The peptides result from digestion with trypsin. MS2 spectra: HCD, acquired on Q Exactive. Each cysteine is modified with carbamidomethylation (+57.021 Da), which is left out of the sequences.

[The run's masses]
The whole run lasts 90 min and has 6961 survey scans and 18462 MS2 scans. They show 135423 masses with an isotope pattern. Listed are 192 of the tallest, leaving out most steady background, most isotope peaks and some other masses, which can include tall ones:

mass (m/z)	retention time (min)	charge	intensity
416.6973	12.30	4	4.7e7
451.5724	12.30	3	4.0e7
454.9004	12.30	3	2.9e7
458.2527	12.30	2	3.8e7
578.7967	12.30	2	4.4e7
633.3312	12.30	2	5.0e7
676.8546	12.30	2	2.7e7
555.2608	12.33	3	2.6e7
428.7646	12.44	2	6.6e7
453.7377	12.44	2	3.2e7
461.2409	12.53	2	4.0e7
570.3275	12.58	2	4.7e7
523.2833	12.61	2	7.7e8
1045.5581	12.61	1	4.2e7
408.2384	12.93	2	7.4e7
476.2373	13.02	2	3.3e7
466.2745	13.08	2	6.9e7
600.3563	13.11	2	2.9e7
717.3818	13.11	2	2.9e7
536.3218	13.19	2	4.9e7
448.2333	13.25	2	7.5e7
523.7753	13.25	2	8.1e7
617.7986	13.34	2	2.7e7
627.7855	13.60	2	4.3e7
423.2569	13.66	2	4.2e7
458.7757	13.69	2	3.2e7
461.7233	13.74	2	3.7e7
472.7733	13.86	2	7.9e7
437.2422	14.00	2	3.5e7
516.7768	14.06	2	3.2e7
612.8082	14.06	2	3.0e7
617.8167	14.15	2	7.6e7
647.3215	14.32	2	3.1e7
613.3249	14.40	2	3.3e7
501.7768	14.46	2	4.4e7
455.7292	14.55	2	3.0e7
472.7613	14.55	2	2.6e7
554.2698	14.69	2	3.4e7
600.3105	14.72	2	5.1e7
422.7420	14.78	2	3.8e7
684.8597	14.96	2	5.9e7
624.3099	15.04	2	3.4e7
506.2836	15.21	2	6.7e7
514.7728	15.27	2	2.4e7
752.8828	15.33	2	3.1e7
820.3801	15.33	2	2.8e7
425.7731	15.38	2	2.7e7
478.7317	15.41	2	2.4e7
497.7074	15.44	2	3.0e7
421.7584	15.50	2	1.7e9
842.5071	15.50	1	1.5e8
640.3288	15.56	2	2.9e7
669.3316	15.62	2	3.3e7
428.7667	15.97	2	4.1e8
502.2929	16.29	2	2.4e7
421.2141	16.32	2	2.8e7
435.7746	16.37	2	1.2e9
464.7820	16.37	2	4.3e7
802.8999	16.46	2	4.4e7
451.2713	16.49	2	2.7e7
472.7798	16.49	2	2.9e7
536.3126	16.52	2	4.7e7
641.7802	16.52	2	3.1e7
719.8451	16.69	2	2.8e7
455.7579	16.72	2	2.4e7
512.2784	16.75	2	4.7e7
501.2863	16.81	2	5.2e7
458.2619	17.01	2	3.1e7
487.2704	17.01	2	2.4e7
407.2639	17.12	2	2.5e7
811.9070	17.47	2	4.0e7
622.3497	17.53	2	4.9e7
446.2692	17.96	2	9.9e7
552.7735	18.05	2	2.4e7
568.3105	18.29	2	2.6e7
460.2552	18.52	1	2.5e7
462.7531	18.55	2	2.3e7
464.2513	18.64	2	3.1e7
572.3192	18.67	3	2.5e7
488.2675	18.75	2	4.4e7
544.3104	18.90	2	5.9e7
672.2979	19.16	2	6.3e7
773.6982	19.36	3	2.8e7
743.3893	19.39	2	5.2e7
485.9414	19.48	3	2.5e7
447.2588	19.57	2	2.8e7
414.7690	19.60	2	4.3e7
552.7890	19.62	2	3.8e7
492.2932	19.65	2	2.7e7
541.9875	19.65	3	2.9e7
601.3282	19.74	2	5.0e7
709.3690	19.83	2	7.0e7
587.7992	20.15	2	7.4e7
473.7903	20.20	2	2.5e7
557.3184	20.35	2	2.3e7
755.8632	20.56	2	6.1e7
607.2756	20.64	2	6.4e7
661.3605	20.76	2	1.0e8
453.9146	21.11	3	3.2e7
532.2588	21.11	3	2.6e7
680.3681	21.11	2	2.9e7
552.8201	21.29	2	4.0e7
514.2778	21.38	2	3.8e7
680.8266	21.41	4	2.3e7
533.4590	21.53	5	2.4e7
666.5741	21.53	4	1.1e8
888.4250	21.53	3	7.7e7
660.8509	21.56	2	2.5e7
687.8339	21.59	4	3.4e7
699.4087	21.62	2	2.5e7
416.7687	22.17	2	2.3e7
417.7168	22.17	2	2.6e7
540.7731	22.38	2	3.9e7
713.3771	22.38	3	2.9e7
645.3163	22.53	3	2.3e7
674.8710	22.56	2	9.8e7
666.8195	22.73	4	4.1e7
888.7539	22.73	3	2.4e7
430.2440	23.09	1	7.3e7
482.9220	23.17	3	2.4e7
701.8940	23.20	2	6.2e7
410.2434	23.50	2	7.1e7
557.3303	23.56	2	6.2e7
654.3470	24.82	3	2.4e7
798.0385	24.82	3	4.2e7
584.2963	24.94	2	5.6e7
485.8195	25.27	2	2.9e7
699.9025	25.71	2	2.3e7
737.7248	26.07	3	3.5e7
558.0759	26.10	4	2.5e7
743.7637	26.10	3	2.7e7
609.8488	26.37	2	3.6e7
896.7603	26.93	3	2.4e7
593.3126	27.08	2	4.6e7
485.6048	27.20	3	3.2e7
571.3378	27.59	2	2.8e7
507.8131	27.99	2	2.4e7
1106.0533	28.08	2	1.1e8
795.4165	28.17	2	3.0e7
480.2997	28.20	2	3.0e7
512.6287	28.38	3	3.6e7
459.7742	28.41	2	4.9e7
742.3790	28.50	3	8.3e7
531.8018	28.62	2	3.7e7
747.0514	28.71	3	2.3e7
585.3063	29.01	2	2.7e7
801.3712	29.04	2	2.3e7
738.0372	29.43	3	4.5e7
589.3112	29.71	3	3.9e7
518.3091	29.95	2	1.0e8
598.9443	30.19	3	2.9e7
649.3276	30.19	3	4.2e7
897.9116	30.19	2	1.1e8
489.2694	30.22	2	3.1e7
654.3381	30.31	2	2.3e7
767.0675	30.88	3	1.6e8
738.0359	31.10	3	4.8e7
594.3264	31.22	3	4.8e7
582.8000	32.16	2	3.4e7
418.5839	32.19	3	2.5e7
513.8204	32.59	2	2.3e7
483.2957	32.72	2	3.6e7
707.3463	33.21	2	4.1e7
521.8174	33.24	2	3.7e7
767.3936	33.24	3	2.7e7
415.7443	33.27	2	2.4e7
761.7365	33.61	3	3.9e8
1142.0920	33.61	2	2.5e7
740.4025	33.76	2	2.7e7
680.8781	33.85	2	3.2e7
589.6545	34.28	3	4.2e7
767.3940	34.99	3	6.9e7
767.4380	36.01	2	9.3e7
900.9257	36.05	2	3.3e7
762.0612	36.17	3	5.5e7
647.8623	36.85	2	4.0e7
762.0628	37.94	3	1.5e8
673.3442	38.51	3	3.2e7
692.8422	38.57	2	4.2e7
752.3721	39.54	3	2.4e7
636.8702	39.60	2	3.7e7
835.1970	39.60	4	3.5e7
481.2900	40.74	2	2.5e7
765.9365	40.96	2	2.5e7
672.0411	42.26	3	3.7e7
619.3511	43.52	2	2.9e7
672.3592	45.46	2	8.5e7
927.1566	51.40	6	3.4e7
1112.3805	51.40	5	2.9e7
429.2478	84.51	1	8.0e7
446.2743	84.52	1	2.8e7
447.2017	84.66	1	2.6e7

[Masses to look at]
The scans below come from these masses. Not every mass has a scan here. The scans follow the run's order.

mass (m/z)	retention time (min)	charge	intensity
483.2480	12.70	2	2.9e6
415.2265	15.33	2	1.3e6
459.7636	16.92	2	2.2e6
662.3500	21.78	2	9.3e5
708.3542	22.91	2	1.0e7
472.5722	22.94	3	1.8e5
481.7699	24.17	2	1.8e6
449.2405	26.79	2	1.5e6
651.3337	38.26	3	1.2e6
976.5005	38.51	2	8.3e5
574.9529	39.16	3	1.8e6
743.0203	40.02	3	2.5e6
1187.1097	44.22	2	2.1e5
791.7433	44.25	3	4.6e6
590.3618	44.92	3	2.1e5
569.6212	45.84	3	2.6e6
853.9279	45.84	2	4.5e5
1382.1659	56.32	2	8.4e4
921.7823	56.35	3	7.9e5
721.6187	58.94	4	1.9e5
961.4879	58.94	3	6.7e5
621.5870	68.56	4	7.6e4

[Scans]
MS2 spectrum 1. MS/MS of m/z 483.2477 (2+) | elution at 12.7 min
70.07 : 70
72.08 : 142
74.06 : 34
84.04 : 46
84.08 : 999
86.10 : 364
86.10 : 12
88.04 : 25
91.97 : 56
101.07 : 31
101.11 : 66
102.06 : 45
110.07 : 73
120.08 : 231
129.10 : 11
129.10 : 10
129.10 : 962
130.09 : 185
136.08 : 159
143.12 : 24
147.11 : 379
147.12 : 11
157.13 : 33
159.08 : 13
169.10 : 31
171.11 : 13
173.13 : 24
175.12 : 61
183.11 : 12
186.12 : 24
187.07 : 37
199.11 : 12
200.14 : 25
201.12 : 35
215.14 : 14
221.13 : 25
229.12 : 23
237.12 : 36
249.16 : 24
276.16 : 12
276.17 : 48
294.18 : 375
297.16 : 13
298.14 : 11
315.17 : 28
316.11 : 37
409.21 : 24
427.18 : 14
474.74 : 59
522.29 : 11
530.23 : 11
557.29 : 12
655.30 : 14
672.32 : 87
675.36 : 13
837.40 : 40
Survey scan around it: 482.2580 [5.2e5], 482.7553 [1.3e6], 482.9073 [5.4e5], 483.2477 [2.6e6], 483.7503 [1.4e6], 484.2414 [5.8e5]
Matched peaks: 147.11 [y1]; 294.18 [y2]; 409.21 [y3]; 522.29 [y4]; 837.40 [y7]; 186.12 [b2]; 315.17 [b3]; 557.29 [b5]; 672.32 [b6]; 129.10 [y1-H2O]; 130.09 [y1-NH3]; 276.17 [y2-H2O]; 169.10 [b2-NH3]; 297.16 [b3-H2O]; 298.14 [b3-NH3]; 427.18 [b4-NH3]; 655.30 [b6-NH3]; 101.11 [a1]; 474.74 [precursor-NH3 2+]; 316.11 [internal GEE]; 84.04 [immonium E-H2O]; 84.08 [immonium K-NH3]; 86.10 [immonium L/I]; 88.04 [immonium D]; 102.06 [immonium E]; 120.08 [immonium F]
Peptide candidates:
- KGEELDFK | 0.90

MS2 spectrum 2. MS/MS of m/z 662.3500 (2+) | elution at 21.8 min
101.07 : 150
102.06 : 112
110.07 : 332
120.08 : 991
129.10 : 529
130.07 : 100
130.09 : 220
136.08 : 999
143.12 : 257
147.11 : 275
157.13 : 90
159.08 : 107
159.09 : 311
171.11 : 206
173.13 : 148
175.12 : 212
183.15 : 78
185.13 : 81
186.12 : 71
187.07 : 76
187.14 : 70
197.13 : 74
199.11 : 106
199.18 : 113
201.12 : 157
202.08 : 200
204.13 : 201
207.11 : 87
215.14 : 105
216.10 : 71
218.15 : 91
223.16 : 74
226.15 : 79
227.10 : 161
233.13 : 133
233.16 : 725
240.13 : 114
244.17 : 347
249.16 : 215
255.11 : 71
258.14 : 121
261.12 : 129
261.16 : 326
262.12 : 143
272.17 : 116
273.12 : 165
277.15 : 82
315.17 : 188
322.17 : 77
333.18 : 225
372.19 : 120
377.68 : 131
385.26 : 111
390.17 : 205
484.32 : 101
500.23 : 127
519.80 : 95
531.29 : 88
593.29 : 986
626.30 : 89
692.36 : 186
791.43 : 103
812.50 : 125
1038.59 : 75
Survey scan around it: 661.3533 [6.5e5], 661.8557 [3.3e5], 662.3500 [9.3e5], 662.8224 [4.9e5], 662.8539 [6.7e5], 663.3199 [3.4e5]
Matched peaks: 147.11 [y1]; 204.13 [y2]; 333.18 [y3]; 593.29 [y5]; 692.36 [y6]; 791.43 [y7]; 261.16 [b2]; 129.10 [y1-H2O]; 130.09 [y1-NH3]; 186.12 [y2-H2O]; 315.17 [y3-H2O]; 233.16 [a2]; 159.08 [internal SA]; 187.07 [internal EG]; 197.13 [internal VP]; 202.08 [internal NS]; 233.13 [internal PY-CO]; 240.13 [internal SAV-H2O]; 255.11 [internal NSA-H2O]; 258.14 [internal SAV]; 261.12 [internal PY]; 262.12 [internal FN]; 273.12 [internal NSA]; 372.19 [internal NSAV]; 390.17 [internal PYE]; 102.06 [immonium E]; 120.08 [immonium F]; 136.08 [immonium Y]
Peptide candidates:
- IFNSAVVPYEGK | 0.99
Likely interfering peptide: LGDPETQVVLPR, charge 2, m/z 662.37; its peaks: 171.11 [b2]; 175.12 [y1]; 272.17 [y2]; 385.26 [y3]; 484.32 [y4]; 812.50 [y7]; 1038.59 [y9]

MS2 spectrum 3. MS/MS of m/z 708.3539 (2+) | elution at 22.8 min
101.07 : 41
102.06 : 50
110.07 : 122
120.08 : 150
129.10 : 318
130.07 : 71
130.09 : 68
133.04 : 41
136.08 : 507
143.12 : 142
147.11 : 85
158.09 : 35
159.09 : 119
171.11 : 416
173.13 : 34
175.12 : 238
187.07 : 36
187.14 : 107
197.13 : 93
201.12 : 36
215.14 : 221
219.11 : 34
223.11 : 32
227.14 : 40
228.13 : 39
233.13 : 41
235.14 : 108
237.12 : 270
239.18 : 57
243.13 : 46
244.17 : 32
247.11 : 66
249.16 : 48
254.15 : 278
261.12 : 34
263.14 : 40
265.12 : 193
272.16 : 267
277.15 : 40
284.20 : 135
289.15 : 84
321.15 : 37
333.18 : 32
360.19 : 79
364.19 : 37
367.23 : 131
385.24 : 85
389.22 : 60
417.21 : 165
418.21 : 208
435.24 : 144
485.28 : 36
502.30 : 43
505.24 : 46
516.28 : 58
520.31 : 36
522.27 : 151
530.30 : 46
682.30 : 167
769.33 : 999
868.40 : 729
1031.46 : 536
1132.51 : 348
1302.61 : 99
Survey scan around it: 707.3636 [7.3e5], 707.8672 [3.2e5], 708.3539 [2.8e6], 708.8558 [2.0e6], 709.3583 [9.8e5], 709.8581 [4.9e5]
Matched peaks: 175.12 [y1]; 435.24 [y3]; 522.27 [y4]; 682.30 [y5]; 769.33 [y6]; 868.40 [y7]; 1031.46 [y8]; 1132.51 [y9]; 1302.61 [y11]; 171.11 [b2]; 284.20 [b3]; 385.24 [b4]; 158.09 [y1-NH3]; 321.15 [y2-NH3]; 418.21 [y3-NH3]; 505.24 [y4-NH3]; 367.23 [b4-H2O]; 530.30 [b5-H2O]; 143.12 [a2]; 187.14 [internal LT-CO]; 197.13 [internal LT-H2O]; 215.14 [internal LT]; 233.13 [internal PY-CO]; 235.14 [internal YV-CO]; 237.12 [internal TY-CO]; 247.11 [internal TY-H2O]; 254.15 [internal GLT-H2O]; 261.12 [internal PY]; 263.14 [internal YV]; 265.12 [internal TY]; 272.16 [internal GLT]; 364.19 [internal TYV]; 133.04 [immonium C(cam)]; 136.08 [immonium Y]
Peptide candidates:
- IGLTYVSCSPYR | 0.99

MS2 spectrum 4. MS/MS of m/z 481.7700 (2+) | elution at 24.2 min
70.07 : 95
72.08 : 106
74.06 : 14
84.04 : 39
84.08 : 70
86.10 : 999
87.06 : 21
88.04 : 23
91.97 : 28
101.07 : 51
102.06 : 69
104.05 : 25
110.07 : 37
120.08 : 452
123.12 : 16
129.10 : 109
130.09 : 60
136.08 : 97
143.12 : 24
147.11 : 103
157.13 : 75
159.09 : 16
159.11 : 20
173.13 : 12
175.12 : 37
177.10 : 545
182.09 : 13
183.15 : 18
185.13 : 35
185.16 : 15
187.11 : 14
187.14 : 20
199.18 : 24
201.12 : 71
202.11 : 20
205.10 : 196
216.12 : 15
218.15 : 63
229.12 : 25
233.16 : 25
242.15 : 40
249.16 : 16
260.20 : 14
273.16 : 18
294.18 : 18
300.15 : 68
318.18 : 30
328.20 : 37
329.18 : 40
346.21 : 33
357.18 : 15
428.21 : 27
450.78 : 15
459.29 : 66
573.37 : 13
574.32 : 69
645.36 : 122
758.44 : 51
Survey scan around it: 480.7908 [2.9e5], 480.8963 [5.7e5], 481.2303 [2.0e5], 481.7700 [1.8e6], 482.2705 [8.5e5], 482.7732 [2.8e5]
Matched peaks: 147.11 [y1]; 218.15 [y2]; 346.21 [y3]; 459.29 [y4]; 574.32 [y5]; 645.36 [y6]; 758.44 [y7]; 205.10 [b2]; 318.18 [b3]; 129.10 [y1-H2O]; 130.09 [y1-NH3]; 201.12 [y2-NH3]; 328.20 [y3-H2O]; 329.18 [y3-NH3]; 177.10 [a2]; 157.13 [internal LA-CO]; 185.13 [internal LA]; 229.12 [internal DL]; 242.15 [internal LQ]; 300.15 [internal LAD]; 357.18 [internal DLQ]; 428.21 [internal ADLQ]; 84.04 [immonium Q-NH3]; 84.08 [immonium K-NH3]; 86.10 [immonium L/I]; 88.04 [immonium D]; 101.07 [immonium Q]; 120.08 [immonium F]
Peptide candidates:
- GFLADLQAK | 0.99

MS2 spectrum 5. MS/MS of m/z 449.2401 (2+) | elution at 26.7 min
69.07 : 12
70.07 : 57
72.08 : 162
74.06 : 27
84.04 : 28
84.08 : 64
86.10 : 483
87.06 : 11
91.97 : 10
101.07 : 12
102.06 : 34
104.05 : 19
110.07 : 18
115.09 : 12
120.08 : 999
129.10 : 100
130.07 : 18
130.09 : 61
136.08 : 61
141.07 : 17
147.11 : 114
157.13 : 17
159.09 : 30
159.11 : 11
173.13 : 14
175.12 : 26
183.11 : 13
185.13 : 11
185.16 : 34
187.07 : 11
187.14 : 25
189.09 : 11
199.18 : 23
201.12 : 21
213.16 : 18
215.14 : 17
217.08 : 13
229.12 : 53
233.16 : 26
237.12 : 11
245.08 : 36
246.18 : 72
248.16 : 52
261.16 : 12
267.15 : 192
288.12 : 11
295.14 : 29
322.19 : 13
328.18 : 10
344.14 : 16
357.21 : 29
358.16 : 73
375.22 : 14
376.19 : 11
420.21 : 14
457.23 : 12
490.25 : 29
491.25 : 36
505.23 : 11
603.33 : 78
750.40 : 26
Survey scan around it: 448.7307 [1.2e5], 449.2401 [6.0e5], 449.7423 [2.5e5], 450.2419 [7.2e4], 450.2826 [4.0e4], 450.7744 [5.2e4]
Matched peaks: 147.11 [y1]; 246.18 [y2]; 375.22 [y3]; 490.25 [y4]; 603.33 [y5]; 750.40 [y6]; 295.14 [b2]; 129.10 [y1-H2O]; 130.09 [y1-NH3]; 357.21 [y3-H2O]; 267.15 [a2]; 201.12 [internal LD-CO]; 217.08 [internal DE-CO]; 229.12 [internal LD]; 233.16 [internal FL-CO]; 245.08 [internal DE]; 261.16 [internal FL]; 344.14 [internal DEV]; 358.16 [internal LDE]; 376.19 [internal FLD]; 457.23 [internal LDEV]; 505.23 [internal FLDE]; 72.08 [immonium V]; 84.04 [immonium E-H2O]; 84.08 [immonium K-NH3]; 86.10 [immonium L/I]; 102.06 [immonium E]; 120.08 [immonium F]
Peptide candidates:
- FFLDEVK | 0.95

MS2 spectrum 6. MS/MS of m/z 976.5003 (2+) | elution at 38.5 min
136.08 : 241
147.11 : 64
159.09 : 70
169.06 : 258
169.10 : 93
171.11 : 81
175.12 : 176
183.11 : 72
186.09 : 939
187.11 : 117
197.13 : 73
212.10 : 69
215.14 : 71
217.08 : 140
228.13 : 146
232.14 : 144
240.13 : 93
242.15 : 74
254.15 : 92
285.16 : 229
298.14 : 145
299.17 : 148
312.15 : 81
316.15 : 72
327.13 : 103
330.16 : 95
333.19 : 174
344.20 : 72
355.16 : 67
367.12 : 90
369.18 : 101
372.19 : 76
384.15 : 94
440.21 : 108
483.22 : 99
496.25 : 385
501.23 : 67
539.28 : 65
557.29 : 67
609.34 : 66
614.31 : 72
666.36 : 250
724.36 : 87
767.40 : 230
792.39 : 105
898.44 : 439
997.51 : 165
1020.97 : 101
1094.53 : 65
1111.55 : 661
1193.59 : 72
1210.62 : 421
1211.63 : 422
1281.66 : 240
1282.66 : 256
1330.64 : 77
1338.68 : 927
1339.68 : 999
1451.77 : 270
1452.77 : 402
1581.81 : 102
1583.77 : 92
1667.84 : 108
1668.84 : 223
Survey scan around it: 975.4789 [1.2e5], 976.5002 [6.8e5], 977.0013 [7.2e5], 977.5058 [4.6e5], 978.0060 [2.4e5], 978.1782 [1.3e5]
Matched peaks: 175.12 [y1]; 232.14 [y2]; 333.19 [y3]; 496.25 [y4]; 609.34 [y5]; 666.36 [y6]; 767.40 [y7]; 898.44 [y8]; 997.51 [y9]; 1111.55 [y10]; 1210.62 [y11]; 1281.66 [y12]; 1338.68 [y13]; 1451.77 [y14]; 1667.84 [y16]; 186.09 [b2]; 285.16 [b3]; 372.19 [b4]; 501.23 [b5]; 614.31 [b6]; 1094.53 [y10-NH3]; 1193.59 [y11-NH3]; 169.06 [b2-NH3]; 355.16 [b4-NH3]; 483.22 [b5-H2O]; 724.36 [b8-H2O]; 169.10 [internal VS-H2O]; 171.11 [internal LG]; 187.11 [internal VS]; 217.08 [internal SE]; 228.13 [internal QV]; 242.15 [internal LGA]; 298.14 [internal VSE-H2O]; 312.15 [internal SEL-H2O]; 316.15 [internal VSE]; 330.16 [internal SEL]; 136.08 [immonium Y]; 1211.63 [y11 iso1]; 1282.66 [y12 iso1]; 1339.68 [y13 iso1]; 1452.77 [y14 iso1]
Peptide candidates:
- GQVSELGAVNVMTGIYTGR | 0.99

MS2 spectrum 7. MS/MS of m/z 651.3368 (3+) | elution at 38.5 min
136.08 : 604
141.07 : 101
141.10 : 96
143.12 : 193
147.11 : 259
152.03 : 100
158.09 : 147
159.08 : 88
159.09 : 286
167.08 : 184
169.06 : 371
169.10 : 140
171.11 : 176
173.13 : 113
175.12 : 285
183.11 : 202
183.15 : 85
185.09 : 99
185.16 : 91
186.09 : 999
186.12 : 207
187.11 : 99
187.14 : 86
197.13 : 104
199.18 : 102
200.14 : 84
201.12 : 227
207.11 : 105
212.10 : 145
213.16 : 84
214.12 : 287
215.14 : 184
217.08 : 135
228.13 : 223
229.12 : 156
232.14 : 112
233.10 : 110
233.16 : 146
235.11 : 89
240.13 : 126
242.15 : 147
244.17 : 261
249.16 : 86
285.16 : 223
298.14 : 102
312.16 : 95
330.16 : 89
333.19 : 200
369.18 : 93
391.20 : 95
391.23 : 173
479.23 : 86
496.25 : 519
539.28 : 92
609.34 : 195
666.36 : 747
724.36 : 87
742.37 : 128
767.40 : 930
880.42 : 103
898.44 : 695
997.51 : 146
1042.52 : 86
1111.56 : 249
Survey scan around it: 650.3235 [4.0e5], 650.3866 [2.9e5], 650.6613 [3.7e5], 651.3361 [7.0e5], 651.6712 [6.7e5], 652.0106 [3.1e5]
Same neutral mass as scan 6, in a different charge state and at about the same time. Shared peaks include scan 6's y3, y4, y5, y6, y7, y8, y9 and y10.
Matched peaks: 175.12 [y1]; 232.14 [y2]; 333.19 [y3]; 496.25 [y4]; 609.34 [y5]; 666.36 [y6]; 767.40 [y7]; 898.44 [y8]; 997.51 [y9]; 1111.56 [y10]; 186.09 [b2]; 285.16 [b3]; 742.37 [b8]; 479.23 [y4-NH3]; 169.06 [b2-NH3]; 724.36 [b8-H2O]; 158.09 [a2]; 141.07 [internal TG-H2O]; 143.12 [internal LG-CO]; 159.08 [internal TG]; 169.10 [internal VS-H2O]; 171.11 [internal LG]; 186.12 [internal VN-CO]; 187.11 [internal VS]; 200.14 [internal QV-CO]; 214.12 [internal VN]; 217.08 [internal SE]; 228.13 [internal QV]; 233.10 [internal MT]; 242.15 [internal LGA]; 312.16 [internal SEL-H2O]; 330.16 [internal SEL]; 136.08 [immonium Y]
Peptide candidates:
- GQVSELGAVNVMTGIYTGR | 0.99

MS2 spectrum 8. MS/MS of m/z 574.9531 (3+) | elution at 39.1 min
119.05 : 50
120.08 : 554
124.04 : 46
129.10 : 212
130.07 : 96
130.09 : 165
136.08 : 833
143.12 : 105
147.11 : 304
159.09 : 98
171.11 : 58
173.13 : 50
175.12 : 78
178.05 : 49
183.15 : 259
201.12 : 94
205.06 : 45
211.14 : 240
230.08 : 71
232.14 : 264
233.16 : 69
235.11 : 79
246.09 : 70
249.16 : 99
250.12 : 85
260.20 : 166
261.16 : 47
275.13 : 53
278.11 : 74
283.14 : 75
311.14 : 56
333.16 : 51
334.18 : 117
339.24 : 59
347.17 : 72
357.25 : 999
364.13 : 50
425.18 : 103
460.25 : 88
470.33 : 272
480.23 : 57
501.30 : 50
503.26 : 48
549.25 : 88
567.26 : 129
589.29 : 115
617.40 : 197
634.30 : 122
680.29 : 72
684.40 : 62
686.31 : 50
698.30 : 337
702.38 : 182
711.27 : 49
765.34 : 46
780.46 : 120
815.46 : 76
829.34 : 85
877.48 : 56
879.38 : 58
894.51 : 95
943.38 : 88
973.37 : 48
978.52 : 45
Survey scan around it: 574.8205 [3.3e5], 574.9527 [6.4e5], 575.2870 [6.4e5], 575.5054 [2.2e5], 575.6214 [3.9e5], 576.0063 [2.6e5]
Matched peaks: 147.11 [y1]; 260.20 [y2]; 357.25 [y3]; 470.33 [y4]; 617.40 [y5]; 780.46 [y6]; 894.51 [y7]; 333.16 [b3]; 480.23 [b4]; 567.26 [b5]; 698.30 [b6]; 829.34 [b7]; 943.38 [b8]; 129.10 [y1-H2O]; 130.09 [y1-NH3]; 339.24 [y3-H2O]; 877.48 [y7-NH3]; 503.26 [b5-CH4SO]; 549.25 [b5-H2O]; 275.13 [b5-H2O 2+]; 634.30 [b6-CH4SO]; 680.29 [b6-H2O]; 765.34 [b7-CH4SO]; 879.38 [b8-CH4SO]; 183.15 [internal LP-CO]; 205.06 [internal GM(+15.99)]; 211.14 [internal LP]; 233.16 [internal FL-CO]; 235.11 [internal FS]; 246.09 [internal MN]; 250.12 [internal NY-CO]; 261.16 [internal FL]; 278.11 [internal NY]; 283.14 [internal YF-CO]; 311.14 [internal YF]; 425.18 [internal NYF]; 120.08 [immonium F]; 136.08 [immonium Y]
Peptide candidates:
- KGM(+15.99)FSMMNYFLPLK | 0.99

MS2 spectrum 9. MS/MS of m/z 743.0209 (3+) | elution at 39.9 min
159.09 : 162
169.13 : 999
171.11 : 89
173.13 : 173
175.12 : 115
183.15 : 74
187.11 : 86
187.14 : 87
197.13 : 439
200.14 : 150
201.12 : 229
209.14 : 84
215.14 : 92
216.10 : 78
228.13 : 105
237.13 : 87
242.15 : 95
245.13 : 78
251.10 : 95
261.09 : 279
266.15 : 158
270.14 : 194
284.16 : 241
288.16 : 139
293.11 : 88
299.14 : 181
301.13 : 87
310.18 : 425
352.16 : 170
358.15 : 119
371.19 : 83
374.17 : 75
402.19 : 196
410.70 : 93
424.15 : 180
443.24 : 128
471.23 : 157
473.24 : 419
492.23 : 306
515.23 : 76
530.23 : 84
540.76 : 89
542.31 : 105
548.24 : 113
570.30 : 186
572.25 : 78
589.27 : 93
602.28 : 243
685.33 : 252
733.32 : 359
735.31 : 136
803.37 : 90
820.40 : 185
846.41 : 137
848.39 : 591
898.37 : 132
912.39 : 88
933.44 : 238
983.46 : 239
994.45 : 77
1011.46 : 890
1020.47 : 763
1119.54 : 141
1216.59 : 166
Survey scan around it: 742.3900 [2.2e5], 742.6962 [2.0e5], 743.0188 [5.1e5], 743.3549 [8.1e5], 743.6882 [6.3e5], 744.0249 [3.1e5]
Matched peaks: 310.18 [y2]; 473.24 [y3]; 602.28 [y4]; 733.32 [y5]; 846.41 [y6]; 933.44 [y7]; 1020.47 [y8]; 1119.54 [y9]; 1216.59 [y10]; 171.11 [b2]; 471.23 [b4]; 570.30 [b5]; 685.33 [b6]; 848.39 [b7]; 1011.46 [b8]; 443.24 [a4]; 542.31 [a5]; 820.40 [a7]; 983.46 [a8]; 169.13 [internal PV-CO]; 173.13 [internal SL-CO]; 187.11 [internal VS]; 197.13 [internal PV]; 201.12 [internal SL]; 209.14 [internal HV-CO]; 237.13 [internal HV]; 245.13 [internal LM]; 261.09 [internal ME]; 266.15 [internal PVS-H2O]; 270.14 [internal SSL-H2O]; 284.16 [internal PVS]; 288.16 [internal SSL]; 293.11 [internal EY]; 301.13 [internal YH]; 352.16 [internal HVD]; 358.15 [internal GYH]; 371.19 [internal PVSS]; 374.17 [internal LME]; 424.15 [internal MEY]; 515.23 [internal YHVD]
Peptide candidates:
- LGYHVDYYPVSSLMEYYK | 0.99

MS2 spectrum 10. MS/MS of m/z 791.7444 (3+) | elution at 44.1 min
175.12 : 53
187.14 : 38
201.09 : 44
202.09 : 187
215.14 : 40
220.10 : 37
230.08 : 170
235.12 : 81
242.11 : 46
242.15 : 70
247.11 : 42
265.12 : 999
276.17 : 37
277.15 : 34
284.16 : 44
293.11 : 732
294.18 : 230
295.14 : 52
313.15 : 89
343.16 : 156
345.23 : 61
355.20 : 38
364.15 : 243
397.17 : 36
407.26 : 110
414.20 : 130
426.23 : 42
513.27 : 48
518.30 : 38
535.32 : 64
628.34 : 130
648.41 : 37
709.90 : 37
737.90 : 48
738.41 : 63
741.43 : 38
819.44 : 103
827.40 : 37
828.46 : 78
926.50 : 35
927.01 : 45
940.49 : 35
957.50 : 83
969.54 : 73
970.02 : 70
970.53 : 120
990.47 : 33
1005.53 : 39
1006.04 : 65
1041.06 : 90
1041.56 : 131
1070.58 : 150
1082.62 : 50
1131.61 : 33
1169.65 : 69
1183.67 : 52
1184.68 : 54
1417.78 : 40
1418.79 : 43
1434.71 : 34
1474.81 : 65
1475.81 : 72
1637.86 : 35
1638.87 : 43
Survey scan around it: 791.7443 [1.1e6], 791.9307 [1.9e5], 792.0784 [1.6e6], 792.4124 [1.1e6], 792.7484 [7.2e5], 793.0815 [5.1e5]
Matched peaks: 294.18 [y2]; 407.26 [y3]; 535.32 [y4]; 648.41 [y5]; 969.54 [y8]; 1082.62 [y9]; 1183.67 [y10]; 1417.78 [y12]; 1474.81 [y13]; 737.90 [y13 2+]; 1637.86 [y14]; 819.44 [y14 2+]; 926.50 [y16 2+]; 970.02 [y17 2+]; 1005.53 [y18 2+]; 1041.06 [y19 2+]; 293.11 [b2]; 364.15 [b3]; 276.17 [y2-H2O]; 277.15 [y2-NH3]; 518.30 [y4-NH3]; 265.12 [a2]; 187.14 [internal TI-CO]; 201.09 [internal EA]; 215.14 [internal TI]; 235.12 [internal PH]; 242.15 [internal IQ]; 738.41 [y13 2+ iso1]; 927.01 [y16 2+ iso1]; 970.53 [y17 2+ iso1]; 1006.04 [y18 2+ iso1]; 1041.56 [y19 2+ iso1]; 1184.68 [y10 iso1]; 1418.79 [y12 iso1]; 1475.81 [y13 iso1]; 1638.87 [y14 iso1]
Peptide candidates:
- YEAASTIYGPHTLSAYIQLFK | 0.99
Likely interfering peptide: DNLAVLESLPADVAR, charge 2, m/z 791.93; its peaks: 175.12 [y1]; 230.08 [b2]; 343.16 [b3]; 345.23 [y3]; 414.20 [b4]; 513.27 [b5]; 628.34 [y6]; 741.43 [y7]; 957.50 [y9]; 1070.58 [y10]; 1169.65 [y11]

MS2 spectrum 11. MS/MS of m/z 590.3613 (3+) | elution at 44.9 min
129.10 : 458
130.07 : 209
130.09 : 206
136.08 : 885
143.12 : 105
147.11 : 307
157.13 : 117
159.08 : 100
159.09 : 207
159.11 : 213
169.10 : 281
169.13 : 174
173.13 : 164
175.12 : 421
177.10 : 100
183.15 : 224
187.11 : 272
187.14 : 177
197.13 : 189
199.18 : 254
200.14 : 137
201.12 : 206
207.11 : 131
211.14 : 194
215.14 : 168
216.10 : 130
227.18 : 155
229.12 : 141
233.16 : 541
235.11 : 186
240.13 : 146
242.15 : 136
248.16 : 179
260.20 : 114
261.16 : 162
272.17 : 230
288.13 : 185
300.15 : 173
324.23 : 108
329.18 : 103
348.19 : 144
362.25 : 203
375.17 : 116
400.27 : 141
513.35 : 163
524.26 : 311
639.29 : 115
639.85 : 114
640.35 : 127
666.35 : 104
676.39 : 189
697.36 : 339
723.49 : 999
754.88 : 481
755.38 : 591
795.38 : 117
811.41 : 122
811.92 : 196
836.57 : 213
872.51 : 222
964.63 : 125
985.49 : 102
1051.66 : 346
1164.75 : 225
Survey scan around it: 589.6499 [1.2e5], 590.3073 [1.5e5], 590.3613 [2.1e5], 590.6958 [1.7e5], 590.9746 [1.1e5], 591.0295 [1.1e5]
Matched peaks: 175.12 [y1]; 272.17 [y2]; 400.27 [y3]; 513.35 [y4]; 723.49 [y6]; 362.25 [y6 2+]; 836.57 [y7]; 964.63 [y8]; 1051.66 [y9]; 1164.75 [y10]; 187.11 [b2]; 169.10 [b2-H2O]; 240.13 [b3-H2O]; 159.11 [a2]; 324.23 [internal LPI]; 329.18 [internal LSQ]; 348.19 [internal SFL]
Peptide candidates:
- VSASFLLSQLPILKPR | 0.99

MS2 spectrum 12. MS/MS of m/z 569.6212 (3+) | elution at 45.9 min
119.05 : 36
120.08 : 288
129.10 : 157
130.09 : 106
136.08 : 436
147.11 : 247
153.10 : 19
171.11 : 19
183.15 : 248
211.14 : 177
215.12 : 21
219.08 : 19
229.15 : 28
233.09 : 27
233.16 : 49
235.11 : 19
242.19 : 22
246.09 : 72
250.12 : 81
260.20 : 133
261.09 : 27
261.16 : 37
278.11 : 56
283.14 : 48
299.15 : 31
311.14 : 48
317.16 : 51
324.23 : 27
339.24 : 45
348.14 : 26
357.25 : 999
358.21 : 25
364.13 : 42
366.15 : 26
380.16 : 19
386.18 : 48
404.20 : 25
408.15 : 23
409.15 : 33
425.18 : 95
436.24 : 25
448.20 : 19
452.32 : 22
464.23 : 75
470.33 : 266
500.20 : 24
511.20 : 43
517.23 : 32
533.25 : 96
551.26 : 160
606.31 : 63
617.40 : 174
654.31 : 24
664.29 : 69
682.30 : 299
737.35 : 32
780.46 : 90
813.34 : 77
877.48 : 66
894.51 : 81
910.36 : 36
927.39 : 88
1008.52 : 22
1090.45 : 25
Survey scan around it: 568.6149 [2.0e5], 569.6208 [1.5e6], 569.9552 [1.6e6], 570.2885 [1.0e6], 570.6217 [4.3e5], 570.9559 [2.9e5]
Compared with scan 8, the neutral mass is about 16.00 Da lighter. The peaks in common include that scan's y1, y2, y3, y4, y5, y6 and y7. Moved by the same mass: that scan's b3 to 317.16, b4 to 464.23, b5 to 551.26, b6 to 682.30, b7 to 813.34.
Matched peaks: 147.11 [y1]; 260.20 [y2]; 357.25 [y3]; 470.33 [y4]; 617.40 [y5]; 780.46 [y6]; 894.51 [y7]; 317.16 [b3]; 464.23 [b4]; 551.26 [b5]; 682.30 [b6]; 813.34 [b7]; 927.39 [b8]; 1090.45 [b9]; 129.10 [y1-H2O]; 130.09 [y1-NH3]; 242.19 [y2-H2O]; 339.24 [y3-H2O]; 452.32 [y4-H2O]; 877.48 [y7-NH3]; 1008.52 [y8-NH3]; 299.15 [b3-H2O]; 533.25 [b5-H2O]; 664.29 [b6-H2O]; 910.36 [b8-NH3]; 436.24 [a4]; 654.31 [a6]; 183.15 [internal LP-CO]; 211.14 [internal LP]; 219.08 [internal SM]; 233.16 [internal FL-CO]; 235.11 [internal FS]; 246.09 [internal MN]; 250.12 [internal NY-CO]; 261.16 [internal FL]; 278.11 [internal NY]; 283.14 [internal YF-CO]; 311.14 [internal YF]; 324.23 [internal LPL]; 348.14 [internal MFS-H2O]; 358.21 [internal FLP]; 366.15 [internal MFS]; 409.15 [internal MNY]; 425.18 [internal NYF]; 120.08 [immonium F]; 136.08 [immonium Y]
Peptide candidates:
- KGMFSMMNYFLPLK | 0.99

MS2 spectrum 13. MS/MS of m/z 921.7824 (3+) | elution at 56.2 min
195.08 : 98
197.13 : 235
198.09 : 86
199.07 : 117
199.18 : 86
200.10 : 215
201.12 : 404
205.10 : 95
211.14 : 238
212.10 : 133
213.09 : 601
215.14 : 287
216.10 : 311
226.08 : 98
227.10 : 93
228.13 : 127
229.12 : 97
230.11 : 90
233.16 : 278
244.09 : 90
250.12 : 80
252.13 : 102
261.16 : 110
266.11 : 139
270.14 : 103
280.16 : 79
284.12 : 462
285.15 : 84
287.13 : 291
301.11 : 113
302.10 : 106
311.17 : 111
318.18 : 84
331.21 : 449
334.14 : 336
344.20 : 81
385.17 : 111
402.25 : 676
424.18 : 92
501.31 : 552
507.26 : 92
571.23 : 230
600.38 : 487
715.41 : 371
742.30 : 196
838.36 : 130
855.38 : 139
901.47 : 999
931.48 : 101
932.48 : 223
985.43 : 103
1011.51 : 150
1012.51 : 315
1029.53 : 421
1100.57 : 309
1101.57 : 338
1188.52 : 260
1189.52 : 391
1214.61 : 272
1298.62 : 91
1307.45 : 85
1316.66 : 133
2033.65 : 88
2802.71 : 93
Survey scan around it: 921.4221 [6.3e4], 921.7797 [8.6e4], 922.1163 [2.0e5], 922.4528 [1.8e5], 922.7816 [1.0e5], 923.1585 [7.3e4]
Matched peaks: 331.21 [y3]; 402.25 [y4]; 501.31 [y5]; 600.38 [y6]; 715.41 [y7]; 901.47 [y9]; 1029.53 [y10]; 1100.57 [y11]; 1214.61 [y12]; 1011.51 [y19 2+]; 213.09 [b2]; 284.12 [b3]; 385.17 [b4]; 571.23 [b6]; 742.30 [b8]; 855.38 [b9]; 1188.52 [b12]; 1012.51 [y10-NH3]; 1298.62 [y13-NH3]; 195.08 [b2-H2O]; 266.11 [b3-H2O]; 424.18 [b5-H2O]; 838.36 [b9-NH3]; 985.43 [b10-NH3]; 197.13 [internal LT-H2O]; 198.09 [internal TN-H2O]; 200.10 [internal AQ]; 205.10 [internal FG]; 212.10 [internal ATG-H2O]; 215.14 [internal LT]; 216.10 [internal TN]; 226.08 [internal EN-H2O]; 228.13 [internal VAG]; 230.11 [internal ATG]; 233.16 [internal LF-CO]; 244.09 [internal EN]; 252.13 [internal PAT-H2O]; 261.16 [internal LF]; 270.14 [internal PAT]; 285.15 [internal NGL]; 287.13 [internal TNA]; 301.11 [internal GEN]; 302.10 [internal GED]; 318.18 [internal GLF]; 334.14 [internal FGE]; 1101.57 [y11 iso1]
Peptide candidates:
- DPATGENGLFGEFLTNAQGEDVVAGVR | 0.99

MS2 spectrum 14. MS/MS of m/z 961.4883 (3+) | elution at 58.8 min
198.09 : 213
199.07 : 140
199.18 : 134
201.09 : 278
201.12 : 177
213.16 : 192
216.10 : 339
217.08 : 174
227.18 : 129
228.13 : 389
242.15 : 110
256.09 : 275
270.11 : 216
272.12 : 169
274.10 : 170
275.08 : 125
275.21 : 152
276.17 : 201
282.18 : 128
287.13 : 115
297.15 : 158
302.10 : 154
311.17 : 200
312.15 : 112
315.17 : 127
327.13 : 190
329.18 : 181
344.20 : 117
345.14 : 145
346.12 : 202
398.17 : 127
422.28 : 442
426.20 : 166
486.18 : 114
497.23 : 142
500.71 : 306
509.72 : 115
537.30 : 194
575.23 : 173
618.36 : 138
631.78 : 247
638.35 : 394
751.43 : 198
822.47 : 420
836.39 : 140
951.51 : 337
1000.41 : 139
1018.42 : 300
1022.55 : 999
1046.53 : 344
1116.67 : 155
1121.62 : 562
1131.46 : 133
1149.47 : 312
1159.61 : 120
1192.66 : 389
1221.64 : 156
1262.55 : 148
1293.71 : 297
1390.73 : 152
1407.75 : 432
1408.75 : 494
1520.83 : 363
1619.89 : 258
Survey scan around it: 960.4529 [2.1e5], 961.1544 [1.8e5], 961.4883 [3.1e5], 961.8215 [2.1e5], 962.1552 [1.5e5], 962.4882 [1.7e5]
Matched peaks: 275.21 [y2]; 422.28 [y3]; 537.30 [y4]; 638.35 [y5]; 751.43 [y6]; 822.47 [y7]; 951.51 [y8]; 1022.55 [y9]; 1121.62 [y10]; 1192.66 [y11]; 1293.71 [y12]; 1407.75 [y13]; 1520.83 [y14]; 1619.89 [y15]; 228.13 [b3]; 315.17 [b4]; 1018.42 [b11]; 1149.47 [b12]; 1262.55 [b13]; 1390.73 [y13-NH3]; 297.15 [b4-H2O]; 426.20 [b5-H2O]; 497.23 [b6-H2O]; 1000.41 [b11-H2O]; 1131.46 [b12-H2O]; 198.09 [internal NT-H2O]; 199.07 [internal SE-H2O]; 201.09 [internal EA]; 213.16 [internal IV]; 216.10 [internal NT]; 217.08 [internal SE]; 242.15 [internal AVA]; 256.09 [internal GSE-H2O]; 272.12 [internal AEA]; 274.10 [internal GSE]; 275.08 [internal NC]; 276.17 [internal FK]; 287.13 [internal NTA]; 311.17 [internal LNT-H2O]; 329.18 [internal LNT]; 344.20 [internal MIV]; 345.14 [internal GSEA]; 346.12 [internal ANC]; 1408.75 [y13 iso1]
Peptide candidates:
- AVGSEANCASAMIVLNTAVAEALTDFKK isolated at M+1 | 0.99

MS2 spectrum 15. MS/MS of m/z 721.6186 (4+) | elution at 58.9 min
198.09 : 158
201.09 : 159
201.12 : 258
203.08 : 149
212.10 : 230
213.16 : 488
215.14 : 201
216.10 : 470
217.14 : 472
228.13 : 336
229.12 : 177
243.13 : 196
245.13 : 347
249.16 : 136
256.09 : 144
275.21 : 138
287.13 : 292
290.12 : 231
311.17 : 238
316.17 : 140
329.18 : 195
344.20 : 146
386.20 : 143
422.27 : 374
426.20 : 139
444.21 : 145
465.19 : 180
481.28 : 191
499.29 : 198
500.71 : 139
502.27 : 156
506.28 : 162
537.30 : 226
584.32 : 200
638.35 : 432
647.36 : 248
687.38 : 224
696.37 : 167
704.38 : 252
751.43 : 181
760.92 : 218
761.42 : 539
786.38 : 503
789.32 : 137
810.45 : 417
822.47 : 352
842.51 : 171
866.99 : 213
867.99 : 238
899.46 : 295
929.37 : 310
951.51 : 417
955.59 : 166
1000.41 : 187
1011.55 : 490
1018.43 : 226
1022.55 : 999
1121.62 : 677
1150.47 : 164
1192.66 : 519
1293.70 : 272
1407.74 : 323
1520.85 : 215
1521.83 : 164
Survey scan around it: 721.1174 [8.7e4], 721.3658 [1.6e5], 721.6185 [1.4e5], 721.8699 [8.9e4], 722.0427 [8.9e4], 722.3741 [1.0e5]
Matched peaks: 275.21 [y2]; 422.27 [y3]; 537.30 [y4]; 638.35 [y5]; 751.43 [y6]; 822.47 [y7]; 951.51 [y8]; 1022.55 [y9]; 1121.62 [y10]; 1192.66 [y11]; 1293.70 [y12]; 647.36 [y12 2+]; 1407.74 [y13]; 704.38 [y13 2+]; 760.92 [y14 2+]; 810.45 [y15 2+]; 866.99 [y16 2+]; 1011.55 [y19 2+]; 228.13 [b3]; 444.21 [b5]; 789.32 [b8]; 1018.43 [b11]; 426.20 [b5-H2O]; 929.37 [b10-H2O]; 1000.41 [b11-H2O]; 198.09 [internal NT-H2O]; 201.09 [internal EA]; 203.08 [internal AM]; 213.16 [internal IV]; 215.14 [internal LT]; 216.10 [internal NT]; 217.14 [internal MI-CO]; 245.13 [internal MI]; 287.13 [internal NTA]; 290.12 [internal SAM]; 311.17 [internal LNT-H2O]; 316.17 [internal AMI]; 329.18 [internal LNT]; 344.20 [internal MIV]; 386.20 [internal NTAV]; 761.42 [y14 2+ iso1]
Peptide candidates:
- AVGSEANCASAMIVLNTAVAEALTDFKK isolated at M+2 | 0.99

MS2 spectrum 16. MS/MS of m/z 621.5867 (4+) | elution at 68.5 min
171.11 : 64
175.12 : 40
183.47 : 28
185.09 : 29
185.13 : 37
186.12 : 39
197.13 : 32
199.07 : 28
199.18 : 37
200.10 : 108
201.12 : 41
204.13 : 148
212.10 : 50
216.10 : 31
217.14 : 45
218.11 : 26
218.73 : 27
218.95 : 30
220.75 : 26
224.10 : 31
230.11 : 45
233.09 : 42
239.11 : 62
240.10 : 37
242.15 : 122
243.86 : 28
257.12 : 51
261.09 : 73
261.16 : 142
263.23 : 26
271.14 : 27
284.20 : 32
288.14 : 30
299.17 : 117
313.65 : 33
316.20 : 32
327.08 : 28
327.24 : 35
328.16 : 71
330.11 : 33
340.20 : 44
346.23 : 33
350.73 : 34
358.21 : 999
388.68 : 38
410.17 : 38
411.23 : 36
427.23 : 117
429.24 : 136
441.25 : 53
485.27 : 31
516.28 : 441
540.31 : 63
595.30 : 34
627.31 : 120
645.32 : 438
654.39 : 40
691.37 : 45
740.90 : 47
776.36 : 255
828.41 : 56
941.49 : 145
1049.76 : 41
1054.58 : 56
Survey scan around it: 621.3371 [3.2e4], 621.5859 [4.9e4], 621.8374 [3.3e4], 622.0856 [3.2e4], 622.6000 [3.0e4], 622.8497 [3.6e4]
Matched peaks: 204.13 [y2]; 261.16 [y3]; 358.21 [y4]; 429.24 [y5]; 516.28 [y6]; 645.32 [y7]; 776.36 [y8]; 388.68 [y8 2+]; 171.11 [b2]; 299.17 [b3]; 427.23 [b4]; 540.31 [b5]; 740.90 [b14 2+]; 186.12 [y2-H2O]; 340.20 [y4-H2O]; 627.31 [y7-H2O]; 185.13 [internal AL]; 200.10 [internal AQ]; 212.10 [internal PGG]; 233.09 [internal ME-CO]; 242.15 [internal QI]; 257.12 [internal QQ]; 261.09 [internal ME]; 284.20 [internal LGL]; 328.16 [internal AQQ]; 441.25 [internal AQQI]
Peptide candidates:
- VAQQILDDLDKALGLLMESAPGGK isolated at M+1 | 0.99

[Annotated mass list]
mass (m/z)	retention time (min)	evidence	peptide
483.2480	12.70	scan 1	KGEELDFK
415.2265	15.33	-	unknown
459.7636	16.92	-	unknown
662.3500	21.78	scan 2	IFNSAVVPYEGK
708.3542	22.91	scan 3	IGLTYVSCSPYR
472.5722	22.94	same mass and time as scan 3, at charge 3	IGLTYVSCSPYR
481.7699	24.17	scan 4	GFLADLQAK
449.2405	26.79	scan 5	FFLDEVK
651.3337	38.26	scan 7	GQVSELGAVNVMTGIYTGR
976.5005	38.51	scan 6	GQVSELGAVNVMTGIYTGR
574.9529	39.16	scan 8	KGM(+15.99)FSMMNYFLPLK
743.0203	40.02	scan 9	LGYHVDYYPVSSLMEYYK
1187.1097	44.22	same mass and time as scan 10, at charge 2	YEAASTIYGPHTLSAYIQLFK
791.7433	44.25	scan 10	YEAASTIYGPHTLSAYIQLFK
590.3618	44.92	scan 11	VSASFLLSQLPILKPR
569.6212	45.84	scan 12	KGMFSMMNYFLPLK
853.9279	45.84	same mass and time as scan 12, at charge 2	KGMFSMMNYFLPLK
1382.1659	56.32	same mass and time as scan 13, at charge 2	DPATGENGLFGEFLTNAQGEDVVAGVR
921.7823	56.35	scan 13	DPATGENGLFGEFLTNAQGEDVVAGVR
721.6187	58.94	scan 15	AVGSEANCASAMIVLNTAVAEALTDFKK isolated at M+2
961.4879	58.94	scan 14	AVGSEANCASAMIVLNTAVAEALTDFKK isolated at M+1
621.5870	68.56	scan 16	VAQQILDDLDKALGLLMESAPGGK isolated at M+1